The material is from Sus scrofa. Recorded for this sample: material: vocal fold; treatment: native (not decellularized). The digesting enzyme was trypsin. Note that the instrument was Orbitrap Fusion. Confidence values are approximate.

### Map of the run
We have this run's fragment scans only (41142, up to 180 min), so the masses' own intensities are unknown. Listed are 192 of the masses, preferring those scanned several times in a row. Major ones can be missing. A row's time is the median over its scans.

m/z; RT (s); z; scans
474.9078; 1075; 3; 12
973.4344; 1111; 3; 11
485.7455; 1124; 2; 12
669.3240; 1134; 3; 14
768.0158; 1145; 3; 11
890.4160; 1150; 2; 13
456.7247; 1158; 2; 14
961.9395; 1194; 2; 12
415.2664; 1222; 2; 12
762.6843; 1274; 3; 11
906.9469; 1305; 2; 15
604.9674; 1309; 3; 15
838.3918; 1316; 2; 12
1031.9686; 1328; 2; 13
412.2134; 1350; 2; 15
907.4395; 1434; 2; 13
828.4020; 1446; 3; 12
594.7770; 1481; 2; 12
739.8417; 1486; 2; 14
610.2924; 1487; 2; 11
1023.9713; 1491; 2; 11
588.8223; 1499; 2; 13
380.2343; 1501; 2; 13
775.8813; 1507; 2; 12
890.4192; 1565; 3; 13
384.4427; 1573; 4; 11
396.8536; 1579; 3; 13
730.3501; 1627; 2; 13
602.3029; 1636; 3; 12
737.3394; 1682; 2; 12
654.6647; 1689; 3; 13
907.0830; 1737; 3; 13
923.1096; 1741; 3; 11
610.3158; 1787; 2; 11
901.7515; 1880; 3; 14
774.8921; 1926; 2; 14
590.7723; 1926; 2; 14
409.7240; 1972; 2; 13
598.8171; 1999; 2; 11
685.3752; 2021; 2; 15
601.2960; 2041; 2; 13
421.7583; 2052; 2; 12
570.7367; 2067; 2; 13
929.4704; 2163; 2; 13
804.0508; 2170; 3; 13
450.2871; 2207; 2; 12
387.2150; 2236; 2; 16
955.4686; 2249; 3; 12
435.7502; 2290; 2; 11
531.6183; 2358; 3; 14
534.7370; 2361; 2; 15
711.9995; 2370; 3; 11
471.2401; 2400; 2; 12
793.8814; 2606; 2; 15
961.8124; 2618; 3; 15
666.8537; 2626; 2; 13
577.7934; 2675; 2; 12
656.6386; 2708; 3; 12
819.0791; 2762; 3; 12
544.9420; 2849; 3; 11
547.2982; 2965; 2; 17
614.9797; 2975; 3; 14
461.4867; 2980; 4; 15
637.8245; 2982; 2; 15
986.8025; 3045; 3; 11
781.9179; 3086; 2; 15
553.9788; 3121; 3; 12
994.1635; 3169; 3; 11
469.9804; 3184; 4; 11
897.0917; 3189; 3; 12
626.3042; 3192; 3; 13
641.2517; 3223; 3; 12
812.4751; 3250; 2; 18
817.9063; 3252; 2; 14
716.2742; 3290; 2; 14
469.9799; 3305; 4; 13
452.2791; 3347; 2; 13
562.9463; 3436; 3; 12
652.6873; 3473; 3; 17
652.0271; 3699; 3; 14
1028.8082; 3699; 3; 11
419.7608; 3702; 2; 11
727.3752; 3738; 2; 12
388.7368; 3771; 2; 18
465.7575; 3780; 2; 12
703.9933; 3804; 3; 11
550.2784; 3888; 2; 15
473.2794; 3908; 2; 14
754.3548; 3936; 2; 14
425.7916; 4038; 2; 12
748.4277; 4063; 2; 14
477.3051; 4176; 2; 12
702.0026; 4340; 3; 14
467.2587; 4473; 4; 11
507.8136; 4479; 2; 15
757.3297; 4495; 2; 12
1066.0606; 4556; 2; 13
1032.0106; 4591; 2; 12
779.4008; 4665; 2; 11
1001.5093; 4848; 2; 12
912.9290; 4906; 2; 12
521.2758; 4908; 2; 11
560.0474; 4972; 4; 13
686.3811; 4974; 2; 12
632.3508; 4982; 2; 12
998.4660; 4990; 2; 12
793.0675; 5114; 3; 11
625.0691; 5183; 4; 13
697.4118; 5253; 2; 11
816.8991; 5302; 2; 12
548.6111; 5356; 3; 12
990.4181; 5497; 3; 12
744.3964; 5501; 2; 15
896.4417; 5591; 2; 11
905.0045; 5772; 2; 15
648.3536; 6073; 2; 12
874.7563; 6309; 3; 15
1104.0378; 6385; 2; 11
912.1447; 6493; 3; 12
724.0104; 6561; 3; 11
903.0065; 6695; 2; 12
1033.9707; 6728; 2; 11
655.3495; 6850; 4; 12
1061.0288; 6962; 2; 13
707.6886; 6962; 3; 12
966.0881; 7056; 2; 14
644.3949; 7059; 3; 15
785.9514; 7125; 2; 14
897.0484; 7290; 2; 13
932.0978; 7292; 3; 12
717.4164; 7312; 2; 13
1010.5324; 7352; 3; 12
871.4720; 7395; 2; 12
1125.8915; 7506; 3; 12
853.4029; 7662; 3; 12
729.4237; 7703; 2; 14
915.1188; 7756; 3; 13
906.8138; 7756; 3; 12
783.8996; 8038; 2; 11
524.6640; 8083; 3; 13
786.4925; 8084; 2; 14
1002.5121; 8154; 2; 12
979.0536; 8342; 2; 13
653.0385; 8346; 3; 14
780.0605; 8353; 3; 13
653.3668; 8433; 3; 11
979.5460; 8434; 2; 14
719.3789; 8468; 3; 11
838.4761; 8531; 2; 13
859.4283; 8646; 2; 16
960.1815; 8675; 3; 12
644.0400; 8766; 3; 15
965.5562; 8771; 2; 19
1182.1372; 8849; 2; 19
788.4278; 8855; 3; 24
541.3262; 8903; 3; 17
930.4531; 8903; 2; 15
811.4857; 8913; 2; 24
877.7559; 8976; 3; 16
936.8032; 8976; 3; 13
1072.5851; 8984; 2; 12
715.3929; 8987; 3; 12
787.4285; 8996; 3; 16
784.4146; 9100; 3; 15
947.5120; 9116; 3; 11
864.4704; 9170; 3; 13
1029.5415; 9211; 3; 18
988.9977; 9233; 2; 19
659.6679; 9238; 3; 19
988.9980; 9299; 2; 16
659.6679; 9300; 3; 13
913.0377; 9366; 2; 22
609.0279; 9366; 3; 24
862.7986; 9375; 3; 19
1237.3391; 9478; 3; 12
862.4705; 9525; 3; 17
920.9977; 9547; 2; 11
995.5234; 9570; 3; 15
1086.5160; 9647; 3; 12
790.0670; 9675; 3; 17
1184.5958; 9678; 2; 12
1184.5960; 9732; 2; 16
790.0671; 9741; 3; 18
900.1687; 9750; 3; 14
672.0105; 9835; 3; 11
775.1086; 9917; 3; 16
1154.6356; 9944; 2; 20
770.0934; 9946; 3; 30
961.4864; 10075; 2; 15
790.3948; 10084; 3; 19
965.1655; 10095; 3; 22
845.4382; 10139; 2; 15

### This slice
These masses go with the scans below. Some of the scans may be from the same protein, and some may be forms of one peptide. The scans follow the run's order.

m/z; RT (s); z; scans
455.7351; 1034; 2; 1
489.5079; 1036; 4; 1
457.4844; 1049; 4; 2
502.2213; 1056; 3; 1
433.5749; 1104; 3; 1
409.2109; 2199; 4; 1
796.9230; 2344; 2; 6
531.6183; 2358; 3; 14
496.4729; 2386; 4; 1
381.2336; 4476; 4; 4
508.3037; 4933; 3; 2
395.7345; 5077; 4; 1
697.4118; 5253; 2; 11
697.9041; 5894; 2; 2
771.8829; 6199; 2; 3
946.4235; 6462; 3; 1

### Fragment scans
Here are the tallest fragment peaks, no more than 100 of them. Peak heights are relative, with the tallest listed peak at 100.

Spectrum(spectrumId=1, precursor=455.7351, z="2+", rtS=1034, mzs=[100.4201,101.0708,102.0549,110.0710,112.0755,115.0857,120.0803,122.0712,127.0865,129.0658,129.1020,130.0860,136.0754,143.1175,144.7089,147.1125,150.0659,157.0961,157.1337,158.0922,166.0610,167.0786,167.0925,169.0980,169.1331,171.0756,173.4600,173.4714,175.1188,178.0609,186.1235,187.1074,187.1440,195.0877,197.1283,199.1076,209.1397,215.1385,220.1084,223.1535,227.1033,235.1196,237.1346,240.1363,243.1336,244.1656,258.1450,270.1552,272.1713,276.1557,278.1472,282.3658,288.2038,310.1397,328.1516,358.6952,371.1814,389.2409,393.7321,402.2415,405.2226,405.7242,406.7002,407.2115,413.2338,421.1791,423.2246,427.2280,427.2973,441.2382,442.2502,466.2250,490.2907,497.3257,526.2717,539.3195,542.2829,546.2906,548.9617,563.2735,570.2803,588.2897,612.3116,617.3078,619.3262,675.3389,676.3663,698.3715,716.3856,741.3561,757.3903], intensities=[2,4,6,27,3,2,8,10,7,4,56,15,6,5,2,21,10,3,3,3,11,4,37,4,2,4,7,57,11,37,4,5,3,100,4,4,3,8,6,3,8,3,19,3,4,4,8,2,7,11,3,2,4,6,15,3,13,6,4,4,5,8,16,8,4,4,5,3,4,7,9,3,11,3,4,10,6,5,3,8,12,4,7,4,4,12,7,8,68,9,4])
Putative peptide: GHPETLEK [secure]
Peak assignments: [(102.05, "immonium E"), (110.07, "immonium H"), (129.10, "y1-H2O+"), (130.09, "y1-NH3+"), (147.11, "y1+"), (167.09, "a2+"), (195.09, "b2+"), (237.13, "y4-NH3++"), (258.15, "y2-H2O+"), (276.16, "y2+"), (310.14, "PET-H2O internal"), (328.15, "PET internal"), (358.70, "y6++"), (389.24, "y3+"), (421.18, "b4+"), (427.23, "y7++"), (441.24, "PETL internal"), (490.29, "y4+"), (570.28, "PETLE internal"), (617.31, "b6-H2O+"), (619.33, "y5+"), (698.37, "y6-H2O+"), (716.39, "y6+")]

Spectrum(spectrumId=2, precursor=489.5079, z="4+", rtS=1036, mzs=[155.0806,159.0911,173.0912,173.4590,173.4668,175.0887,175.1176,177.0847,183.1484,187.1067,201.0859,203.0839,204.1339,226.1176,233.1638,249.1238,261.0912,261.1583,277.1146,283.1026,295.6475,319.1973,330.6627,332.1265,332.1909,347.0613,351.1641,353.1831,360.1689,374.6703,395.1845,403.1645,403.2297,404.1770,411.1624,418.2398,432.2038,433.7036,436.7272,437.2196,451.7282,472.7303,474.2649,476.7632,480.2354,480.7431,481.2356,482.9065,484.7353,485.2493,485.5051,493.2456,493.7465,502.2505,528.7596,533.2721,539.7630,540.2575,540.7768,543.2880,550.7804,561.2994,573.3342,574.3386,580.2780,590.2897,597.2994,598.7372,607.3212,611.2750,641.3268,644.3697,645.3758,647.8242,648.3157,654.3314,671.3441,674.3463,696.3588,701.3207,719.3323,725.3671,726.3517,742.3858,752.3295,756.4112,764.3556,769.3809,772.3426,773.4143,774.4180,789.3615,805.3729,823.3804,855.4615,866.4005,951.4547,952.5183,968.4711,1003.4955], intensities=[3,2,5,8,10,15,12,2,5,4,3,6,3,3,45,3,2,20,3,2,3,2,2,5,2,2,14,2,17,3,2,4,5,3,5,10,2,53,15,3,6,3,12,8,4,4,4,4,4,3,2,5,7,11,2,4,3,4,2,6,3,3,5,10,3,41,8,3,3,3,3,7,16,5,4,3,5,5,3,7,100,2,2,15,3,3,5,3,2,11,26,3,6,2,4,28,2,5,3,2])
Putative peptide: KGHHEAELTPLAQSHATK [probable]
Peak assignments: [(319.20, "y3+"), (330.66, "b6++"), (395.18, "b7++"), (451.73, "b8++"), (476.76, "y9++"), (485.25, "prec-NH3++++"), (493.25, "b9-H2O++"), (502.25, "b9++"), (543.29, "y5+"), (550.78, "b10++"), (607.32, "b11++"), (671.34, "y6+"), (742.39, "y7+"), (772.34, "b7-NH3+"), (789.36, "b7+"), (855.46, "y8+"), (952.52, "y9+"), (1003.50, "b9+")]

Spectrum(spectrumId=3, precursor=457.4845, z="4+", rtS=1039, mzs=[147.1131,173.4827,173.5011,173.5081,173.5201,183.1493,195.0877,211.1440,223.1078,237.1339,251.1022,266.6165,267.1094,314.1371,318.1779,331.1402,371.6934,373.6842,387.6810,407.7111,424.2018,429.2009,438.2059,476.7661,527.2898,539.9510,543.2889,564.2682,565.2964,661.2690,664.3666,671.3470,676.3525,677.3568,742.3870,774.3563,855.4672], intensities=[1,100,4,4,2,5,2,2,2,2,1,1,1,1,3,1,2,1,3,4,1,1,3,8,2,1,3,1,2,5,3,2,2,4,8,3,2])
Compared with scan 2, the neutral mass is about 128.09 Da lighter. Shared peaks include that scan's y5+, y6+, y7+, y8+ and y9++. Moved by the same mass, divided by the ion's charge: that scan's b6++ to 266.62 (b5++ here), b7+ to 661.27 (b6+ here), b7++ to 331.14 (b6++ here), b8++ to 387.68 (b7++ here), b9++ to 438.21 (b8++ here).
Putative peptide: GHHEAELTPLAQSHATK [secure]
Peak assignments: [(147.11, "y1+"), (195.09, "b2+"), (266.62, "b5++"), (314.14, "b3-H2O+"), (318.18, "y9+++"), (331.14, "b6++"), (371.69, "y7++"), (387.68, "b7++"), (429.20, "b8-H2O++"), (438.21, "b8++"), (476.77, "y9++"), (527.29, "y10++"), (543.29, "y5+"), (661.27, "b6+"), (671.35, "y6+"), (742.39, "y7+"), (774.36, "b7+"), (855.47, "y8+")]

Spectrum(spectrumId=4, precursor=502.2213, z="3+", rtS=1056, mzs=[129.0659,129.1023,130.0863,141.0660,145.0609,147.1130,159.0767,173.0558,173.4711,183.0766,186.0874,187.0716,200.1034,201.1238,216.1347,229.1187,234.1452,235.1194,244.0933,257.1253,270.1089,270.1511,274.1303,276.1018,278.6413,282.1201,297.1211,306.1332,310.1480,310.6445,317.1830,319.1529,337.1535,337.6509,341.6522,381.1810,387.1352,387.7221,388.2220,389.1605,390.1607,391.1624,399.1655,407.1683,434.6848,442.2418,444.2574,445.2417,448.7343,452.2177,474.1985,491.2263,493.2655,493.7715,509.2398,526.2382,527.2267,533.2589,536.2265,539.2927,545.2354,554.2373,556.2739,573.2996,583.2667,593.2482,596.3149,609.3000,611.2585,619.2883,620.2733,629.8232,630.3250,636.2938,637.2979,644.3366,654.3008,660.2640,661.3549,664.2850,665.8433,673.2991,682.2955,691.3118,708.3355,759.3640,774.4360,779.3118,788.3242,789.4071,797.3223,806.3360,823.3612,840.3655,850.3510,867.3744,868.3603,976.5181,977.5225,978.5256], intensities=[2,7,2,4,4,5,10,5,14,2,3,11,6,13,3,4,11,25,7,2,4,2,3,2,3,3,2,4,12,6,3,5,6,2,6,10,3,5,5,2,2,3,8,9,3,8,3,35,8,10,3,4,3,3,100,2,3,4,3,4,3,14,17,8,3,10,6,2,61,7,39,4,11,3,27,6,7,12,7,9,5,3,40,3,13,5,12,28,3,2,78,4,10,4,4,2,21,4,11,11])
Putative peptide: HPGDFGADAQGAM[Oxidation]SK [secure]
Peak assignments: [(129.07, "GA internal"), (129.10, "y1-H2O+"), (130.09, "y1-NH3+"), (145.06, "GD-CO internal"), (147.11, "y1+"), (159.08, "AD-CO internal"), (173.06, "GD internal"), (186.09, "QG internal"), (187.07, "AD internal"), (200.10, "AQ internal"), (216.13, "y2-H2O+"), (234.15, "y2+"), (235.12, "b2+"), (244.09, "GAD internal"), (257.13, "AQG internal"), (270.11, "PGD internal"), (274.13, "b3-H2O+"), (276.10, "GAM[Oxidation] internal"), (306.13, "b6++"), (310.15, "y6-H2O++"), (317.18, "y3-CH4SO+"), (319.15, "y6++"), (341.65, "b7++"), (381.18, "y3+"), (388.22, "y4-CH4SO+"), (389.16, "b4-H2O+"), (390.16, "b8-H2O++"), (391.16, "DFGA internal"), (399.17, "b8++"), (407.17, "b4+"), (434.68, "b9++"), (445.24, "y5-CH4SO+"), (452.22, "y4+"), (474.20, "PGDFG internal"), (491.23, "y5-H2O+"), (509.24, "y5+"), (526.24, "a5+"), (527.23, "b11++"), (536.23, "b5-H2O+"), (545.24, "PGDFGA internal"), (554.24, "b5+"), (573.30, "y6-CH4SO+"), (583.27, "a6+"), (593.25, "b6-H2O+"), (611.26, "b6+"), (619.29, "y6-H2O+"), (620.27, "y6-NH3+"), (637.30, "y6+"), (644.34, "y7-CH4SO+"), (654.30, "a7+"), (664.29, "b7-H2O+"), (682.30, "b7+"), (691.31, "y7-NH3+"), (708.34, "y7+"), (759.36, "y8-CH4SO+"), (779.31, "b8-H2O+"), (797.32, "b8+"), (806.34, "y8-NH3+"), (823.36, "y8+"), (840.37, "a9+"), (850.35, "b9-H2O+"), (868.36, "b9+")]

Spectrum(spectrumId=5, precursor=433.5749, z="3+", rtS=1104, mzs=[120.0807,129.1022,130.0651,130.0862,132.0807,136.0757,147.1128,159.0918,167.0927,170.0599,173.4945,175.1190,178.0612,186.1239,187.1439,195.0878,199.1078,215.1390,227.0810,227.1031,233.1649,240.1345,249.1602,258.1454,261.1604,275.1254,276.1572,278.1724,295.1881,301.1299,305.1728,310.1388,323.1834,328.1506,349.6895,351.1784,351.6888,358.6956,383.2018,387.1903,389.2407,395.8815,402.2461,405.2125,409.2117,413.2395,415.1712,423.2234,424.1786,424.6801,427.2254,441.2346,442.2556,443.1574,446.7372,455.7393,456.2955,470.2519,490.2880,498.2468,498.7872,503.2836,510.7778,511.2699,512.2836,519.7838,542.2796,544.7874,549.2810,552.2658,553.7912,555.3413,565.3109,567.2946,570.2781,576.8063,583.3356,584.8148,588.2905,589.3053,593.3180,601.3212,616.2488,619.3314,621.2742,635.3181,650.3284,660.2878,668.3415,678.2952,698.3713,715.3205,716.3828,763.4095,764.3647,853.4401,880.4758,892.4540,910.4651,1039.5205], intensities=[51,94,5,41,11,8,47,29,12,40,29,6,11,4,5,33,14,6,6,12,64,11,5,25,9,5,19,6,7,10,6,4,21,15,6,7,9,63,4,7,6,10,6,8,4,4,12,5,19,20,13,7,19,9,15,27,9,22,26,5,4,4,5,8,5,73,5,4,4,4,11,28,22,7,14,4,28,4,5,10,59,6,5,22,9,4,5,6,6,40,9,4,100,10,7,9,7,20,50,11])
Against scan 1, this peptide measures about 388.25 Da heavier. The peaks in common include scan 1's y1+, y2+, y3+, y4+, y5+, y6+, y6++ and y7++. Shifted by that mass: scan 1's b2+ to 583.34 (b5+ here).
Putative peptide: LFKGHPETLEK [secure]
Peak assignments: [(120.08, "immonium F"), (129.10, "y1-H2O+"), (130.09, "y1-NH3+"), (147.11, "y1+"), (167.09, "GH-CO internal"), (186.12, "b3-H2O++"), (187.14, "TL-CO internal"), (195.09, "GH internal"), (199.11, "PE-CO internal"), (215.14, "TL internal"), (227.10, "PE internal"), (233.16, "a2+"), (258.15, "y2-H2O+"), (261.16, "b2+"), (276.16, "y2+"), (310.14, "PET-H2O internal"), (323.18, "KGH internal"), (328.15, "PET internal"), (349.69, "y6-H2O++"), (358.70, "y6++"), (389.24, "y3+"), (395.88, "y10+++"), (427.23, "y7++"), (441.23, "PETL internal"), (446.74, "b8-H2O++"), (455.74, "b8++"), (470.25, "FKGH internal"), (490.29, "y4+"), (503.28, "b9-H2O++"), (510.78, "y9-H2O++"), (511.27, "y9-NH3++"), (512.28, "b9++"), (519.78, "y9++"), (555.34, "a5+"), (570.28, "PETLE internal"), (576.81, "b10++"), (583.34, "b5+"), (593.32, "y10++"), (601.32, "y5-H2O+"), (619.33, "y5+"), (698.37, "y6-H2O+"), (716.38, "y6+"), (853.44, "y7+")]

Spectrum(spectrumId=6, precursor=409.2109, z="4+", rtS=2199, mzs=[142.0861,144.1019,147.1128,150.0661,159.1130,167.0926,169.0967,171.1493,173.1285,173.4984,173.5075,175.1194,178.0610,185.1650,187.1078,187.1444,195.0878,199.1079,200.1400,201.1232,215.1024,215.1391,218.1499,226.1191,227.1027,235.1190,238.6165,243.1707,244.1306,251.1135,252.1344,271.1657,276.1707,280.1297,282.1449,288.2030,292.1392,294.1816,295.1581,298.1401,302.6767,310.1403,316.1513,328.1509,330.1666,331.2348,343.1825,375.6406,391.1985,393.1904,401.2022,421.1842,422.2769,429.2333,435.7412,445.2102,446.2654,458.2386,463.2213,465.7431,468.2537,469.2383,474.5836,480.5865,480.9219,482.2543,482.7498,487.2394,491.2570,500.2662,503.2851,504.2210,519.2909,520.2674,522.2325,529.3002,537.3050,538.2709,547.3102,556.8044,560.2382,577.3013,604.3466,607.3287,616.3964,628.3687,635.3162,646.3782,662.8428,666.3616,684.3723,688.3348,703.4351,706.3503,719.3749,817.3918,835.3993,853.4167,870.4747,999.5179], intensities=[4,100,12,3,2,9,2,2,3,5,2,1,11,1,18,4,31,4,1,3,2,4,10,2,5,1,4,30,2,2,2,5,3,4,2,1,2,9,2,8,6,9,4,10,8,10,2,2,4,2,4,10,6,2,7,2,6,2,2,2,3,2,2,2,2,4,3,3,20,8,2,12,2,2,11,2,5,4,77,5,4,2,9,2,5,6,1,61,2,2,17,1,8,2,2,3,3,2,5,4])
Compared with scan 1, this peptide measures about 723.36 Da heavier. Shared peaks include scan 1's b2+, b4+ and y1+. Moved by the same mass: scan 1's y2+ to 999.52 (y7+ here).
Putative peptide: GHPETLEK[Carboxymethyl]FDKFK [favoured]
Peak assignments: [(147.11, "y1+"), (167.09, "a2+"), (195.09, "b2+"), (276.17, "y2-H2O+"), (292.14, "b3+"), (294.18, "y2+"), (310.14, "PET-H2O internal"), (328.15, "PET internal"), (391.20, "FDK internal"), (393.19, "a4+"), (421.18, "b4+"), (422.28, "y3+"), (429.23, "LEK[Carboxymethyl] internal"), (435.74, "y6++"), (445.21, "EK[Carboxymethyl]F-H2O internal"), (463.22, "EK[Carboxymethyl]F internal"), (480.59, "y11+++"), (480.92, "y11+++ M+1"), (491.26, "y7-H2O++"), (500.27, "y7++"), (504.22, "b5-H2O+"), (519.29, "y4-H2O+"), (522.23, "b5+"), (537.31, "y4+"), (538.27, "FDKF internal"), (556.80, "y8++"), (577.30, "K[Carboxymethyl]FDK internal"), (607.33, "y9++"), (635.32, "b6+"), (662.84, "y10-H2O++"), (666.36, "y5-H2O+"), (684.37, "y5+"), (870.47, "y6+"), (999.52, "y7+")]

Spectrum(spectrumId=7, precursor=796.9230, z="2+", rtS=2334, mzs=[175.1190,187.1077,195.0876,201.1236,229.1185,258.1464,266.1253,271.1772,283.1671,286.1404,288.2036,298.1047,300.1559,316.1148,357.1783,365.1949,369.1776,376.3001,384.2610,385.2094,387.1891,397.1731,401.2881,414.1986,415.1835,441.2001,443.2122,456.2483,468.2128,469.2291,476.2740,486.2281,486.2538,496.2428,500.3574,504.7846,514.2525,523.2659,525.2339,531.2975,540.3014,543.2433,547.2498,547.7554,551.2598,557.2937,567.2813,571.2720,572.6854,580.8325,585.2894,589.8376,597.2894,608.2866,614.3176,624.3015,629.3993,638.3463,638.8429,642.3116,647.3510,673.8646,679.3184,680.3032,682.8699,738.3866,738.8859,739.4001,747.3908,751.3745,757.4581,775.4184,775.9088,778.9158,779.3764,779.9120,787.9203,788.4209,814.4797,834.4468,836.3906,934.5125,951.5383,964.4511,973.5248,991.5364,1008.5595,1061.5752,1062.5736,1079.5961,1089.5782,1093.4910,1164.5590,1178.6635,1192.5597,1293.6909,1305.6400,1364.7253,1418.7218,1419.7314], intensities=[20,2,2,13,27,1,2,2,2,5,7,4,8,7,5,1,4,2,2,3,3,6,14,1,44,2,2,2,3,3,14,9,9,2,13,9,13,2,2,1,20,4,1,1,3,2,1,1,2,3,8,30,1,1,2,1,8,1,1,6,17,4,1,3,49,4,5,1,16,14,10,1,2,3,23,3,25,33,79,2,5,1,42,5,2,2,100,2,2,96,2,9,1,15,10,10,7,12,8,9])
Putative peptide: VEADVAGHGQEVLIR [secure]
Peak assignments: [(175.12, "y1+"), (195.09, "GH internal"), (201.12, "a2+"), (229.12, "b2+"), (266.13, "AGH internal"), (271.18, "y2-NH3+"), (286.14, "ADV internal"), (288.20, "y2+"), (298.10, "EAD-H2O internal"), (300.16, "b3+"), (316.11, "EAD internal"), (357.18, "QEV internal"), (365.19, "VAGH internal"), (384.26, "y3-NH3+"), (387.19, "a4+"), (397.17, "b4-H2O+"), (401.29, "y3+"), (414.20, "GQEV internal"), (415.18, "b4+"), (476.27, "y8++"), (486.25, "a5+"), (496.24, "b5-H2O+"), (500.36, "y4+"), (504.78, "y9++"), (514.25, "b5+"), (531.30, "y10-H2O++"), (540.30, "y10++"), (547.25, "b11++"), (547.76, "b11++ M+1"), (557.29, "a6+"), (567.28, "b6-H2O+"), (580.83, "y11-H2O++"), (585.29, "b6+"), (589.84, "y11++"), (614.32, "a7+"), (624.30, "b7-H2O+"), (629.40, "y5+"), (638.35, "y12-H2O++"), (638.84, "y12-NH3++"), (642.31, "b7+"), (647.35, "y12++"), (673.86, "y13-H2O++"), (682.87, "y13++"), (738.39, "y14-H2O++"), (738.89, "y14-H2O++ M+1"), (747.39, "y14++"), (751.37, "a8+"), (757.46, "y6+"), (779.38, "b8+"), (787.92, "prec-H2O++"), (788.42, "prec-H2O++ M+1"), (814.48, "y7+"), (836.39, "b9+"), (934.51, "y8-NH3+"), (951.54, "y8+"), (964.45, "b10+"), (991.54, "y9-NH3+"), (1008.56, "y9+"), (1062.57, "y10-NH3+"), (1079.60, "y10+"), (1093.49, "b11+"), (1164.56, "a12+"), (1178.66, "y11+"), (1192.56, "b12+"), (1293.69, "y12+"), (1305.64, "b13+"), (1364.73, "y13+"), (1418.72, "b14+"), (1419.73, "b14+ M+1")]

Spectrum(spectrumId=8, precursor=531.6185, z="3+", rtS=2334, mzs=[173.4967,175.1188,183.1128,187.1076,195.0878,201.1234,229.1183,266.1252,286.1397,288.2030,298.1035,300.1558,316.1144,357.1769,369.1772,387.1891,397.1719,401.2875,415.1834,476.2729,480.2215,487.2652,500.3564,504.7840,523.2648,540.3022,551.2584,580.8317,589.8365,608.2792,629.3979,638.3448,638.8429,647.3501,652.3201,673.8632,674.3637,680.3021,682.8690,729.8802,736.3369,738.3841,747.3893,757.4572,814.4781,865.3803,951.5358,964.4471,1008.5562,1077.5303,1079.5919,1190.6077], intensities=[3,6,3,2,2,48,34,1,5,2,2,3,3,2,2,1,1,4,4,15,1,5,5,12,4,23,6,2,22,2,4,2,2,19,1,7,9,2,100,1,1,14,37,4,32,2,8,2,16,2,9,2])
Same neutral mass as scan 7, at another charge and at about the same time. The peaks in common include that scan's y9+, y9++, y10+, y10++, y11++, y12++, y13++ and y14++.
Putative peptide: VEADVAGHGQEVLIR [secure]
Peak assignments: [(175.12, "y1+"), (195.09, "GH internal"), (201.12, "a2+"), (229.12, "b2+"), (266.13, "AGH internal"), (286.14, "ADV internal"), (288.20, "y2+"), (298.10, "EAD-H2O internal"), (300.16, "b3+"), (316.11, "EAD internal"), (357.18, "QEV internal"), (387.19, "a4+"), (397.17, "b4-H2O+"), (401.29, "y3+"), (415.18, "b4+"), (476.27, "y8++"), (500.36, "y4+"), (504.78, "y9++"), (540.30, "y10++"), (580.83, "y11-H2O++"), (589.84, "y11++"), (629.40, "y5+"), (638.34, "y12-H2O++"), (638.84, "y12-NH3++"), (647.35, "y12++"), (673.86, "y13-H2O++"), (674.36, "y13-H2O++ M+1"), (682.87, "y13++"), (738.38, "y14-H2O++"), (747.39, "y14++"), (757.46, "y6+"), (814.48, "y7+"), (951.54, "y8+"), (964.45, "b10+"), (1008.56, "y9+"), (1079.59, "y10+")]

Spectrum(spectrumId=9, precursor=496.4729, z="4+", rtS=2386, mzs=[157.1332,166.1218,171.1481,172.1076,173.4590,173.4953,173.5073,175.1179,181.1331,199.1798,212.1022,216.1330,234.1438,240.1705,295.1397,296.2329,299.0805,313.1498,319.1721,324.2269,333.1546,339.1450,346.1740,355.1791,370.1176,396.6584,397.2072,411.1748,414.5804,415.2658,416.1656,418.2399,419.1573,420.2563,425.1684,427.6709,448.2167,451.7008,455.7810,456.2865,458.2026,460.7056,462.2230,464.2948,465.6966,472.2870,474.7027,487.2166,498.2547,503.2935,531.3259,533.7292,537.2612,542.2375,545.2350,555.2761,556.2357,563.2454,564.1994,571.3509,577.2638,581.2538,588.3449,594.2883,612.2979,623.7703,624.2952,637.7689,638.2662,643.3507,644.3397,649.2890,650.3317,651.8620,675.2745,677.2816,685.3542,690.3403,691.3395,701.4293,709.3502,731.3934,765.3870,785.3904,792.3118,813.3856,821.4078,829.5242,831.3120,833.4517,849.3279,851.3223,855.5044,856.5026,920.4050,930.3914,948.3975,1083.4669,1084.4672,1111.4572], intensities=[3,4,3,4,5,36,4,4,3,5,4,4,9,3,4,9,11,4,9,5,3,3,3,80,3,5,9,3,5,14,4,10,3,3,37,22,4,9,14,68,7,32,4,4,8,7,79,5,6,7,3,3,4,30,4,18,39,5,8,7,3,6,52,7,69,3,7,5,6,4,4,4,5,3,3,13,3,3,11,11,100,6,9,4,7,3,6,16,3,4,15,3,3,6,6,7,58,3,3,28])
Putative peptide: C[Carboxymethyl]HAGHLN[Deamidated]GVYYPGGTYSK [secure]
Peak assignments: [(212.10, "PGG internal"), (216.13, "y2-H2O+"), (234.14, "y2+"), (299.08, "b2+"), (313.15, "PGGT internal"), (339.15, "b6++"), (346.17, "y7-H2O++"), (355.18, "y7++"), (370.12, "b3+"), (396.66, "b7++"), (397.21, "y3+"), (416.17, "b8-H2O++"), (425.17, "b8++"), (465.70, "b9-H2O++"), (474.70, "b9++"), (498.25, "y4+"), (537.26, "y5-H2O+"), (555.28, "y5+"), (556.24, "b10++"), (563.25, "PGGTYS internal"), (564.20, "b5+"), (594.29, "y6-H2O+"), (612.30, "y6+"), (637.77, "b11++"), (638.27, "b11++ M+1"), (649.29, "a6+"), (677.28, "b6+"), (691.34, "y7-H2O+"), (709.35, "y7+"), (792.31, "b7+"), (831.31, "b8-H2O+"), (849.33, "b8+"), (920.41, "a9+"), (930.39, "b9-H2O+"), (948.40, "b9+"), (1083.47, "a10+"), (1084.47, "a10+ M+1"), (1111.46, "b10+")]

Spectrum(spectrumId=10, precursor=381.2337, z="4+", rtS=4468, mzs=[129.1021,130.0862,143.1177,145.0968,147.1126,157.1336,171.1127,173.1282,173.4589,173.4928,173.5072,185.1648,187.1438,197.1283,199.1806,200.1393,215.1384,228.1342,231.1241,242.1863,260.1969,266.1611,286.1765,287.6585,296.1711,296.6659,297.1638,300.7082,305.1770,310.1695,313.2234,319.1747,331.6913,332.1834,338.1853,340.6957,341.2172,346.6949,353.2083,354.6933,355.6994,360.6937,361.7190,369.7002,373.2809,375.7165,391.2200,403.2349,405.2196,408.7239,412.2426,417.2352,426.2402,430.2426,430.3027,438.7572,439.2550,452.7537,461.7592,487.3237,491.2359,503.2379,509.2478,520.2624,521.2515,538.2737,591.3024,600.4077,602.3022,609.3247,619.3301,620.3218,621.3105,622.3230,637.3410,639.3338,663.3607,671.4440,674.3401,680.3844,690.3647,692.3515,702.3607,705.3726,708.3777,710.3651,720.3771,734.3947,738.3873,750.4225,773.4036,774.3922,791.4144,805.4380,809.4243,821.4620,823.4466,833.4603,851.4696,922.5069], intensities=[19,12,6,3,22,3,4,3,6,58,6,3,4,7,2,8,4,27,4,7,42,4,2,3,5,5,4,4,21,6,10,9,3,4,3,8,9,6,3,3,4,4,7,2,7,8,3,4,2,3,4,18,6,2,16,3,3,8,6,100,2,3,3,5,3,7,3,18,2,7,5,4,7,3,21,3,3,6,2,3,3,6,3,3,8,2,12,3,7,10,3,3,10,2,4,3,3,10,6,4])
Putative peptide: KHGNTVLTALGGILK [secure]
Peak assignments: [(129.10, "y1-H2O+"), (130.09, "y1-NH3+"), (143.12, "LG-CO internal"), (147.11, "y1+"), (171.11, "LG internal"), (187.14, "y3++"), (197.13, "LT-H2O internal"), (215.14, "LT internal"), (228.13, "LGG internal"), (242.19, "y2-H2O+"), (260.20, "y2+"), (266.16, "b2+"), (286.18, "LTA internal"), (300.71, "y6++"), (310.17, "b6-H2O++"), (319.17, "b6++"), (341.22, "LGGI internal"), (373.28, "y3+"), (375.72, "b7++"), (417.24, "b8-H2O++"), (426.24, "b8++"), (430.30, "y4+"), (452.75, "b9-H2O++"), (461.76, "b9++"), (487.32, "y5+"), (520.26, "b5-H2O+"), (521.25, "b5-NH3+"), (538.27, "b5+"), (600.41, "y6+"), (619.33, "b6-H2O+"), (637.34, "b6+"), (671.44, "y7+"), (750.42, "b7+"), (833.46, "b8-H2O+"), (851.47, "b8+"), (922.51, "b9+")]

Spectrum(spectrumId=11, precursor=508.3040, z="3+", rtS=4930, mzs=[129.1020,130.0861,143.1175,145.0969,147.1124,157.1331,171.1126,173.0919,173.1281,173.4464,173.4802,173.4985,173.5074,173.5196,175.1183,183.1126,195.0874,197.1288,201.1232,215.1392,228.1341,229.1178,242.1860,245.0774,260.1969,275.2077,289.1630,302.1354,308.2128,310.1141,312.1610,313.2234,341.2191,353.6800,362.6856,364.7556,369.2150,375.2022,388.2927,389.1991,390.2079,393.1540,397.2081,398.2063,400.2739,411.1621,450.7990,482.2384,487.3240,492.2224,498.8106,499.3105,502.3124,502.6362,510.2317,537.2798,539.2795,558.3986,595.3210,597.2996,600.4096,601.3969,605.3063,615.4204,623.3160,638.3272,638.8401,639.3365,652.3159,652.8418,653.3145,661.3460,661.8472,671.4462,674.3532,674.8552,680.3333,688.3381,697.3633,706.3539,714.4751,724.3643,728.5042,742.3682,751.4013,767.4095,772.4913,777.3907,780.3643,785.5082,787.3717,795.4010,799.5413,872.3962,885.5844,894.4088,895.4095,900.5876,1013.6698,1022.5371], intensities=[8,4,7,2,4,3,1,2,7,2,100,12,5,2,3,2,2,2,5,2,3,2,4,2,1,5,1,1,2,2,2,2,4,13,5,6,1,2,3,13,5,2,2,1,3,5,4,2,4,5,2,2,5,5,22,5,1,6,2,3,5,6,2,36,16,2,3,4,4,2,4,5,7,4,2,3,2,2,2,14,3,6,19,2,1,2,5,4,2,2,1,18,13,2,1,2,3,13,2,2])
Putative peptide: HGN[Deamidated]TVLTALGGILKK [secure]
Peak assignments: [(129.10, "y1-H2O+"), (130.09, "y1-NH3+"), (143.12, "LG-CO internal"), (145.10, "TA-CO internal"), (147.11, "y1+"), (171.11, "LG internal"), (173.09, "TA internal"), (173.13, "TV-CO internal"), (183.11, "TV-H2O internal"), (195.09, "b2+"), (197.13, "LT-H2O internal"), (201.12, "TV internal"), (215.14, "LT internal"), (228.13, "LGG internal"), (242.19, "LK internal"), (275.21, "y2+"), (308.21, "y6++"), (310.11, "b3+"), (312.16, "b6++"), (341.22, "LGGI internal"), (353.68, "b7-H2O++"), (362.69, "b7++"), (364.76, "y7++"), (388.29, "y3+"), (389.20, "b8-H2O++"), (393.15, "b4-H2O+"), (398.21, "b8++"), (400.27, "y8++"), (411.16, "b4+"), (450.80, "y9++"), (482.24, "a5+"), (492.22, "b5-H2O+"), (510.23, "b5+"), (558.40, "y5+"), (595.32, "a6+"), (605.31, "b6-H2O+"), (615.42, "y6+"), (623.32, "b6+"), (706.35, "b7-H2O+"), (724.36, "b7+"), (728.50, "y7+"), (767.41, "a8+"), (777.39, "b8-H2O+"), (795.40, "b8+"), (799.54, "y8+"), (900.59, "y9+"), (1013.67, "y10+"), (1022.54, "b11+")]

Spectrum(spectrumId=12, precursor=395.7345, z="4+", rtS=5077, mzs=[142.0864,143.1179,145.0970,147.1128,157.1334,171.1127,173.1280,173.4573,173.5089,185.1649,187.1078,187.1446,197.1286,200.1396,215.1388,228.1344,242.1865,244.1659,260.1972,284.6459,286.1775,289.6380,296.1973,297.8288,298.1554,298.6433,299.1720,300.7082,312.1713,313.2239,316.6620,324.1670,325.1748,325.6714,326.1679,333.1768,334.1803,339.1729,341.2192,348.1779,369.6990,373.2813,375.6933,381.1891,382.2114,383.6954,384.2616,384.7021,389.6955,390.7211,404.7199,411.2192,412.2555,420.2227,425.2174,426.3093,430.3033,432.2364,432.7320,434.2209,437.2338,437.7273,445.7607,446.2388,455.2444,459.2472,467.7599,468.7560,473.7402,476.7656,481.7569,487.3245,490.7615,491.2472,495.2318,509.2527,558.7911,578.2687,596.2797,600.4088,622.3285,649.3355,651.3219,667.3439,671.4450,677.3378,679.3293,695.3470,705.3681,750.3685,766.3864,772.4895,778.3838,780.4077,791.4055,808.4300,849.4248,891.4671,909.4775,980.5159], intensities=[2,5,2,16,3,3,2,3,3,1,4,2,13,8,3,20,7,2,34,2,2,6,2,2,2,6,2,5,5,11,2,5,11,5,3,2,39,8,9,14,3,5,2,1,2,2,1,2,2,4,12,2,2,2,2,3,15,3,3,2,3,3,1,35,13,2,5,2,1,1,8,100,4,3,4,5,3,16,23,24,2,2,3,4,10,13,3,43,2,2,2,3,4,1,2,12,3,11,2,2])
Relative to scan 10, this peptide measures about 58.00 Da heavier. The peaks in common include that scan's y2+, y3+, y3++, y4+, y5+, y6+, y6++ and y7+. Shifted by that mass, divided by the ion's charge: that scan's b2+ to 324.17, b5+ to 596.28, b6+ to 695.35, b6++ to 348.18, b7+ to 808.43.
Putative peptide: K[Carboxymethyl]HGNTVLTALGGILK [favoured]
Peak assignments: [(143.12, "LG-CO internal"), (147.11, "y1+"), (171.11, "LG internal"), (187.14, "y3++"), (197.13, "LT-H2O internal"), (215.14, "LT internal"), (228.13, "LGG internal"), (242.19, "y2-H2O+"), (244.17, "y5++"), (260.20, "y2+"), (286.18, "LTA internal"), (289.64, "b5-H2O++"), (298.64, "b5++"), (299.17, "ALGG internal"), (300.71, "y6++"), (324.17, "b2+"), (339.17, "b6-H2O++"), (341.22, "LGGI internal"), (348.18, "b6++"), (373.28, "y3+"), (381.19, "b3+"), (404.72, "b7++"), (430.30, "y4+"), (446.24, "b8-H2O++"), (455.24, "b8++"), (481.76, "b9-H2O++"), (487.32, "y5+"), (490.76, "b9++"), (495.23, "b4+"), (578.27, "b5-H2O+"), (596.28, "b5+"), (600.41, "y6+"), (671.45, "y7+"), (677.34, "b6-H2O+"), (695.35, "b6+"), (772.49, "y8+"), (791.41, "b7-NH3+"), (808.43, "b7+"), (891.47, "b8-H2O+"), (909.48, "b8+"), (980.52, "b9+")]

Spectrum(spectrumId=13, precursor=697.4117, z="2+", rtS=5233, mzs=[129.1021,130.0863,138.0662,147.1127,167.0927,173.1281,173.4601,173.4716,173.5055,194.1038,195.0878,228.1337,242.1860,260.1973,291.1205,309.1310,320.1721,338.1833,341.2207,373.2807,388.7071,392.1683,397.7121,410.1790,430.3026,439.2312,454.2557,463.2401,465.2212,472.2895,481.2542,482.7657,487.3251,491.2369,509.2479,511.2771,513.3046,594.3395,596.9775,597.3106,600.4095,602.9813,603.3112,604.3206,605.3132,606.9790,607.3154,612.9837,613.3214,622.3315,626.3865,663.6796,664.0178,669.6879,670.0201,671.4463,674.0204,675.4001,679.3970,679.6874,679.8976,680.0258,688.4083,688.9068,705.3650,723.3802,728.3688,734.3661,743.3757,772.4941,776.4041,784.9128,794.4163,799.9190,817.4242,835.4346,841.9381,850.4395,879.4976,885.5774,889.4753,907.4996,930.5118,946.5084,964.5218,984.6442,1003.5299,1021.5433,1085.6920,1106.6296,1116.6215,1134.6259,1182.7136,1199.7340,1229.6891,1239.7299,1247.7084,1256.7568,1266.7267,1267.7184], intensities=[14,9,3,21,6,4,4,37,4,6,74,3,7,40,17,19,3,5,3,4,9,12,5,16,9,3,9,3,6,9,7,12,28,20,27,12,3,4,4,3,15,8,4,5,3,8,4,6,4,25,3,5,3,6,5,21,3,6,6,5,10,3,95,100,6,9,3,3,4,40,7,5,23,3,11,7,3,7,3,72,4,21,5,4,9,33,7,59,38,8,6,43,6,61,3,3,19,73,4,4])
Relative to scan 10, this peptide measures about 128.10 Da lighter. Recurring here: that scan's y1+, y2+, y3+, y4+, y5+, y6+ and y7+. Moved by the same mass: that scan's b5+ to 410.18 (b4+ here), b6+ to 509.25 (b5+ here), b7+ to 622.33 (b6+ here), b8+ to 723.38 (b7+ here), b9+ to 794.42 (b8+ here).
Putative peptide: HGNTVLTALGGILK [secure]
Peak assignments: [(129.10, "y1-H2O+"), (130.09, "y1-NH3+"), (147.11, "y1+"), (167.09, "a2+"), (195.09, "b2+"), (228.13, "LGG internal"), (242.19, "y2-H2O+"), (260.20, "y2+"), (291.12, "b3-H2O+"), (309.13, "b3+"), (341.22, "LGGI internal"), (373.28, "y3+"), (388.71, "b8-H2O++"), (392.17, "b4-H2O+"), (397.71, "b8++"), (410.18, "b4+"), (430.30, "y4+"), (454.26, "b9++"), (481.25, "a5+"), (482.77, "b10++"), (487.33, "y5+"), (491.24, "b5-H2O+"), (509.25, "b5+"), (511.28, "b11++"), (594.34, "a6+"), (600.41, "y6+"), (604.32, "b6-H2O+"), (622.33, "b6+"), (671.45, "y7+"), (688.41, "prec-H2O++"), (688.91, "prec-H2O++ M+1"), (705.37, "b7-H2O+"), (723.38, "b7+"), (772.49, "y8+"), (776.40, "b8-H2O+"), (794.42, "b8+"), (885.58, "y9+"), (907.50, "b9+"), (946.51, "b10-H2O+"), (964.52, "b10+"), (984.64, "y10+"), (1003.53, "b11-H2O+"), (1021.54, "b11+"), (1085.69, "y11+"), (1106.63, "a12+"), (1116.62, "b12-H2O+"), (1134.63, "b12+"), (1182.71, "y12-NH3+"), (1199.73, "y12+"), (1239.73, "y13-NH3+"), (1247.71, "b13+"), (1256.76, "y13+")]

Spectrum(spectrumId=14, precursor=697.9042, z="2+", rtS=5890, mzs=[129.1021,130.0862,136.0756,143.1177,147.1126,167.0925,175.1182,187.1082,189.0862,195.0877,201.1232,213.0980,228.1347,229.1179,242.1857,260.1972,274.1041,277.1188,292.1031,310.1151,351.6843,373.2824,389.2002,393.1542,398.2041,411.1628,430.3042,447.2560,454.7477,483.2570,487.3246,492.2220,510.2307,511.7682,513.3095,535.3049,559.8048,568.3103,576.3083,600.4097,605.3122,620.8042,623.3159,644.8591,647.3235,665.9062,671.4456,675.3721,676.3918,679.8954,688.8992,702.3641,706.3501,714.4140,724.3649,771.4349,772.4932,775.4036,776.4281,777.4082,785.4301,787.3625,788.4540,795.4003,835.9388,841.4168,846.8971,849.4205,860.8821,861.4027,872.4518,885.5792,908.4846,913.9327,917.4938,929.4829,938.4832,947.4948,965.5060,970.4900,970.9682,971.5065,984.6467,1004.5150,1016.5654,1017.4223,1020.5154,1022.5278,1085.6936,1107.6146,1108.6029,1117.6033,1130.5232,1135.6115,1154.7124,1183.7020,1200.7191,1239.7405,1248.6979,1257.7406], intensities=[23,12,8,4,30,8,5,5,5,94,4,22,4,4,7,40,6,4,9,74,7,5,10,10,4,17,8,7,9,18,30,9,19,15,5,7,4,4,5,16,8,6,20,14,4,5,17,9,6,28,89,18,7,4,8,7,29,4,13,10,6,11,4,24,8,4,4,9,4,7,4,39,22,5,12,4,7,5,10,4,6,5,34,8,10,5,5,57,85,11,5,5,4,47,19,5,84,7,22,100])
Relative to scan 13, this peptide measures about 0.98 Da heavier. Recurring here: scan 13's y4+, y5+, y6+, y7+, y8+, y9+, y10+ and y11+. Moved by the same mass: that scan's b3+ to 310.12, b4+ to 411.16, b5+ to 510.23, b6+ to 623.32, b7+ to 724.36.
Putative peptide: HGN[Deamidated]TVLTALGGILK [secure]
Peak assignments: [(129.10, "y1-H2O+"), (130.09, "y1-NH3+"), (147.11, "y1+"), (167.09, "a2+"), (195.09, "b2+"), (201.12, "TV internal"), (228.13, "LGG internal"), (242.19, "y2-H2O+"), (260.20, "y2+"), (274.10, "GN[Deamidated]T internal"), (292.10, "b3-H2O+"), (310.12, "b3+"), (373.28, "y3+"), (389.20, "b8-H2O++"), (393.15, "b4-H2O+"), (398.20, "b8++"), (411.16, "b4+"), (430.30, "y4+"), (454.75, "b9++"), (483.26, "b10++"), (487.32, "y5+"), (492.22, "b5-H2O+"), (510.23, "b5+"), (511.77, "b11++"), (568.31, "b12++"), (600.41, "y6+"), (623.32, "b6+"), (671.45, "y7+"), (688.90, "prec-H2O++"), (706.35, "b7-H2O+"), (724.36, "b7+"), (772.49, "y8+"), (795.40, "b8+"), (885.58, "y9+"), (908.48, "b9+"), (947.49, "b10-H2O+"), (965.51, "b10+"), (984.65, "y10+"), (1004.52, "b11-H2O+"), (1022.53, "b11+"), (1085.69, "y11+"), (1107.61, "a12+"), (1117.60, "b12-H2O+"), (1135.61, "b12+"), (1183.70, "y12-NH3+"), (1200.72, "y12+"), (1239.74, "y13-H2O+"), (1248.70, "b13+"), (1257.74, "y13+")]

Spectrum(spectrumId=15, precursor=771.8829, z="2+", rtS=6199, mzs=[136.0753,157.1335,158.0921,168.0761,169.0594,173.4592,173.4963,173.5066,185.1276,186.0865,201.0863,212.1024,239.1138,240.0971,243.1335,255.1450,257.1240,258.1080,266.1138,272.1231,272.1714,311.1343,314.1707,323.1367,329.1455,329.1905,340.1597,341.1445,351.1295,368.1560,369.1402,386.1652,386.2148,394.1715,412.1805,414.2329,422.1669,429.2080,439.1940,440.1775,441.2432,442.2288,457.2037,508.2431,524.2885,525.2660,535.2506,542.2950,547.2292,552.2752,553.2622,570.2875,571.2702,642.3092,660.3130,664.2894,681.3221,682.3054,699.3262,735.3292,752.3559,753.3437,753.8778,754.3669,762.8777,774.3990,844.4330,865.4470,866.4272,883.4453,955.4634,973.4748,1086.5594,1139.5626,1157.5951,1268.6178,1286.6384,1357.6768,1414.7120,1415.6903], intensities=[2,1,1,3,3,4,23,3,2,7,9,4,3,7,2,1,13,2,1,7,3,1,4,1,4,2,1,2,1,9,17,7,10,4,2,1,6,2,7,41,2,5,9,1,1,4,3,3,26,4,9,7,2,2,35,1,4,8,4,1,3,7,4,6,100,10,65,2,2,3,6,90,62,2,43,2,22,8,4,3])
Putative peptide: QGAEALEALLC[Carboxymethyl]GGPR [secure]
Peak assignments: [(157.13, "AL-CO internal"), (158.09, "a2+"), (168.08, "b2-H2O+"), (169.06, "b2-NH3+"), (185.13, "AL internal"), (186.09, "b2+"), (201.09, "AE internal"), (212.10, "GGP internal"), (239.11, "b3-H2O+"), (240.10, "b3-NH3+"), (243.13, "LE internal"), (255.15, "y2-NH3+"), (257.12, "b3+"), (258.11, "GAE internal"), (272.12, "AEA internal"), (272.17, "y2+"), (314.17, "EAL internal"), (329.15, "GAEA internal"), (329.19, "y3+"), (368.16, "b4-H2O+"), (369.14, "b4-NH3+"), (386.17, "b4+"), (386.21, "y4+"), (429.21, "a5+"), (439.19, "b5-H2O+"), (440.18, "b5-NH3+"), (457.20, "b5+"), (542.30, "a6+"), (547.23, "y5+"), (552.28, "b6-H2O+"), (553.26, "b6-NH3+"), (570.29, "b6+"), (660.31, "y6+"), (681.32, "b7-H2O+"), (682.31, "b7-NH3+"), (699.33, "b7+"), (752.36, "b8-H2O+"), (753.34, "b8-NH3+"), (762.88, "prec-H2O++"), (844.43, "y8+"), (865.45, "b9-H2O+"), (866.43, "b9-NH3+"), (883.45, "b9+"), (955.46, "y9-H2O+"), (973.47, "y9+"), (1086.56, "y10+"), (1157.60, "y11+"), (1268.62, "y12-H2O+"), (1286.64, "y12+"), (1357.68, "y13+")]

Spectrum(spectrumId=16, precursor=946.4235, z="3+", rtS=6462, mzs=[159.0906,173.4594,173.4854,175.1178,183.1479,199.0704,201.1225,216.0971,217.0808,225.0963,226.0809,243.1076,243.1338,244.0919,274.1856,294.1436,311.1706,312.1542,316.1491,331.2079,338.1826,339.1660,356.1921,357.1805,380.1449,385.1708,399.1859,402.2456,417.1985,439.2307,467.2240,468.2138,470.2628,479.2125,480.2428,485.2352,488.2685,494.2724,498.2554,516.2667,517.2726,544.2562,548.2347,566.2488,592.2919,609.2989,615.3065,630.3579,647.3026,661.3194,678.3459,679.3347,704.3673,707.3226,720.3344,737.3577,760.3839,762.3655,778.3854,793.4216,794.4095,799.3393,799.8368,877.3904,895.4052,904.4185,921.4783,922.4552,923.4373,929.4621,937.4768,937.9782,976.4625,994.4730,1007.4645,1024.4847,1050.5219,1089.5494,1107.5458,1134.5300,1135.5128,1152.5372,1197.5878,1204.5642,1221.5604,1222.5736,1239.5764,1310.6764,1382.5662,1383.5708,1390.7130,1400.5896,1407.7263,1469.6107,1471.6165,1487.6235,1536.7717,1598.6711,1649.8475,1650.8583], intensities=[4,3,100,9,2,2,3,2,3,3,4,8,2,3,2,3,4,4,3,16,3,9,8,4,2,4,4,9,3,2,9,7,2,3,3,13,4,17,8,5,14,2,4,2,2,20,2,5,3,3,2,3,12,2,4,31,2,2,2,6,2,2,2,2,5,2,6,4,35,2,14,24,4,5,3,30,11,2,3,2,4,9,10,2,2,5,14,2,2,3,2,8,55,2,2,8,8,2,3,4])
Putative peptide: LSESVYTDVLDQSC[Carboxymethyl]SQTWQDYGVR [secure]
Peak assignments: [(159.09, "immonium W"), (175.12, "y1+"), (199.07, "SE-H2O internal"), (201.12, "b2+"), (216.10, "QS internal"), (217.08, "SE internal"), (244.09, "DQ internal"), (274.19, "y2+"), (312.15, "b3-H2O+"), (316.15, "ESV internal"), (331.21, "y3+"), (380.14, "YTD internal"), (399.19, "b4-H2O+"), (417.20, "b4+"), (479.21, "ESVY internal"), (488.27, "a5+"), (494.27, "y4+"), (498.26, "b5-H2O+"), (516.27, "b5+"), (609.30, "y5+"), (661.32, "b6-H2O+"), (679.33, "b6+"), (720.33, "y6-NH3+"), (737.36, "y6+"), (762.37, "b7-H2O+"), (799.34, "y13-H2O++"), (799.84, "y13-NH3++"), (877.39, "b8-H2O+"), (895.41, "b8+"), (923.44, "y7+"), (976.46, "b9-H2O+"), (994.47, "b9+"), (1007.46, "y8-NH3+"), (1024.48, "y8+"), (1089.55, "b10-H2O+"), (1134.53, "y9-H2O+"), (1135.51, "y9-NH3+"), (1152.54, "y9+"), (1204.56, "b11-H2O+"), (1221.56, "y10-H2O+"), (1222.57, "b11+"), (1239.58, "y10+"), (1383.57, "y11-NH3+"), (1400.59, "y11+"), (1469.61, "y12-H2O+"), (1487.62, "y12+")]

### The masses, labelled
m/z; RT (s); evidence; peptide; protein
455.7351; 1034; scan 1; GHPETLEK; MB
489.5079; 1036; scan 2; KGHHEAELTPLAQSHATK; MB
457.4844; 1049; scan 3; GHHEAELTPLAQSHATK; MB
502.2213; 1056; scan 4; HPGDFGADAQGAM[Oxidation]SK; MB
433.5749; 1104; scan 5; LFKGHPETLEK; MB
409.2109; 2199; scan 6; GHPETLEK[Carboxymethyl]FDKFK (uncertain); MB, if the peptide is right
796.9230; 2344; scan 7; VEADVAGHGQEVLIR; MB
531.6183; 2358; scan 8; VEADVAGHGQEVLIR; MB
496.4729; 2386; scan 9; C[Carboxymethyl]HAGHLN[Deamidated]GVYYPGGTYSK; FGG
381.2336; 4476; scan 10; KHGNTVLTALGGILK; MB
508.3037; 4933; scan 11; HGN[Deamidated]TVLTALGGILKK; MB
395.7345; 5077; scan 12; K[Carboxymethyl]HGNTVLTALGGILK (uncertain); MB, if the peptide is right
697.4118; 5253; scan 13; HGNTVLTALGGILK; MB
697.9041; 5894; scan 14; HGN[Deamidated]TVLTALGGILK; MB
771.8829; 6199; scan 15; QGAEALEALLC[Carboxymethyl]GGPR; DUF3456 domain-containing protein (A0A4X1VBV2)
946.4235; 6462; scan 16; LSESVYTDVLDQSC[Carboxymethyl]SQTWQDYGVR; DUF3456 domain-containing protein (A0A4X1VBV2)

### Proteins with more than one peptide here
- Scans 1, 2, 3, 4, 5, 7, 8, 10, 11, 13 and 14: 9 peptides of Myoglobin (MB, P02189). These scans cover residues 18-43, 64-97 and 120-134 of its 154 residues. Scans 6 and 12 may belong here too.
- Scans 15 and 16: 2 peptides of DUF3456 domain-containing protein (A0A4X1VBV2). These scans cover residues 90-113 and 169-183 of its 232 residues.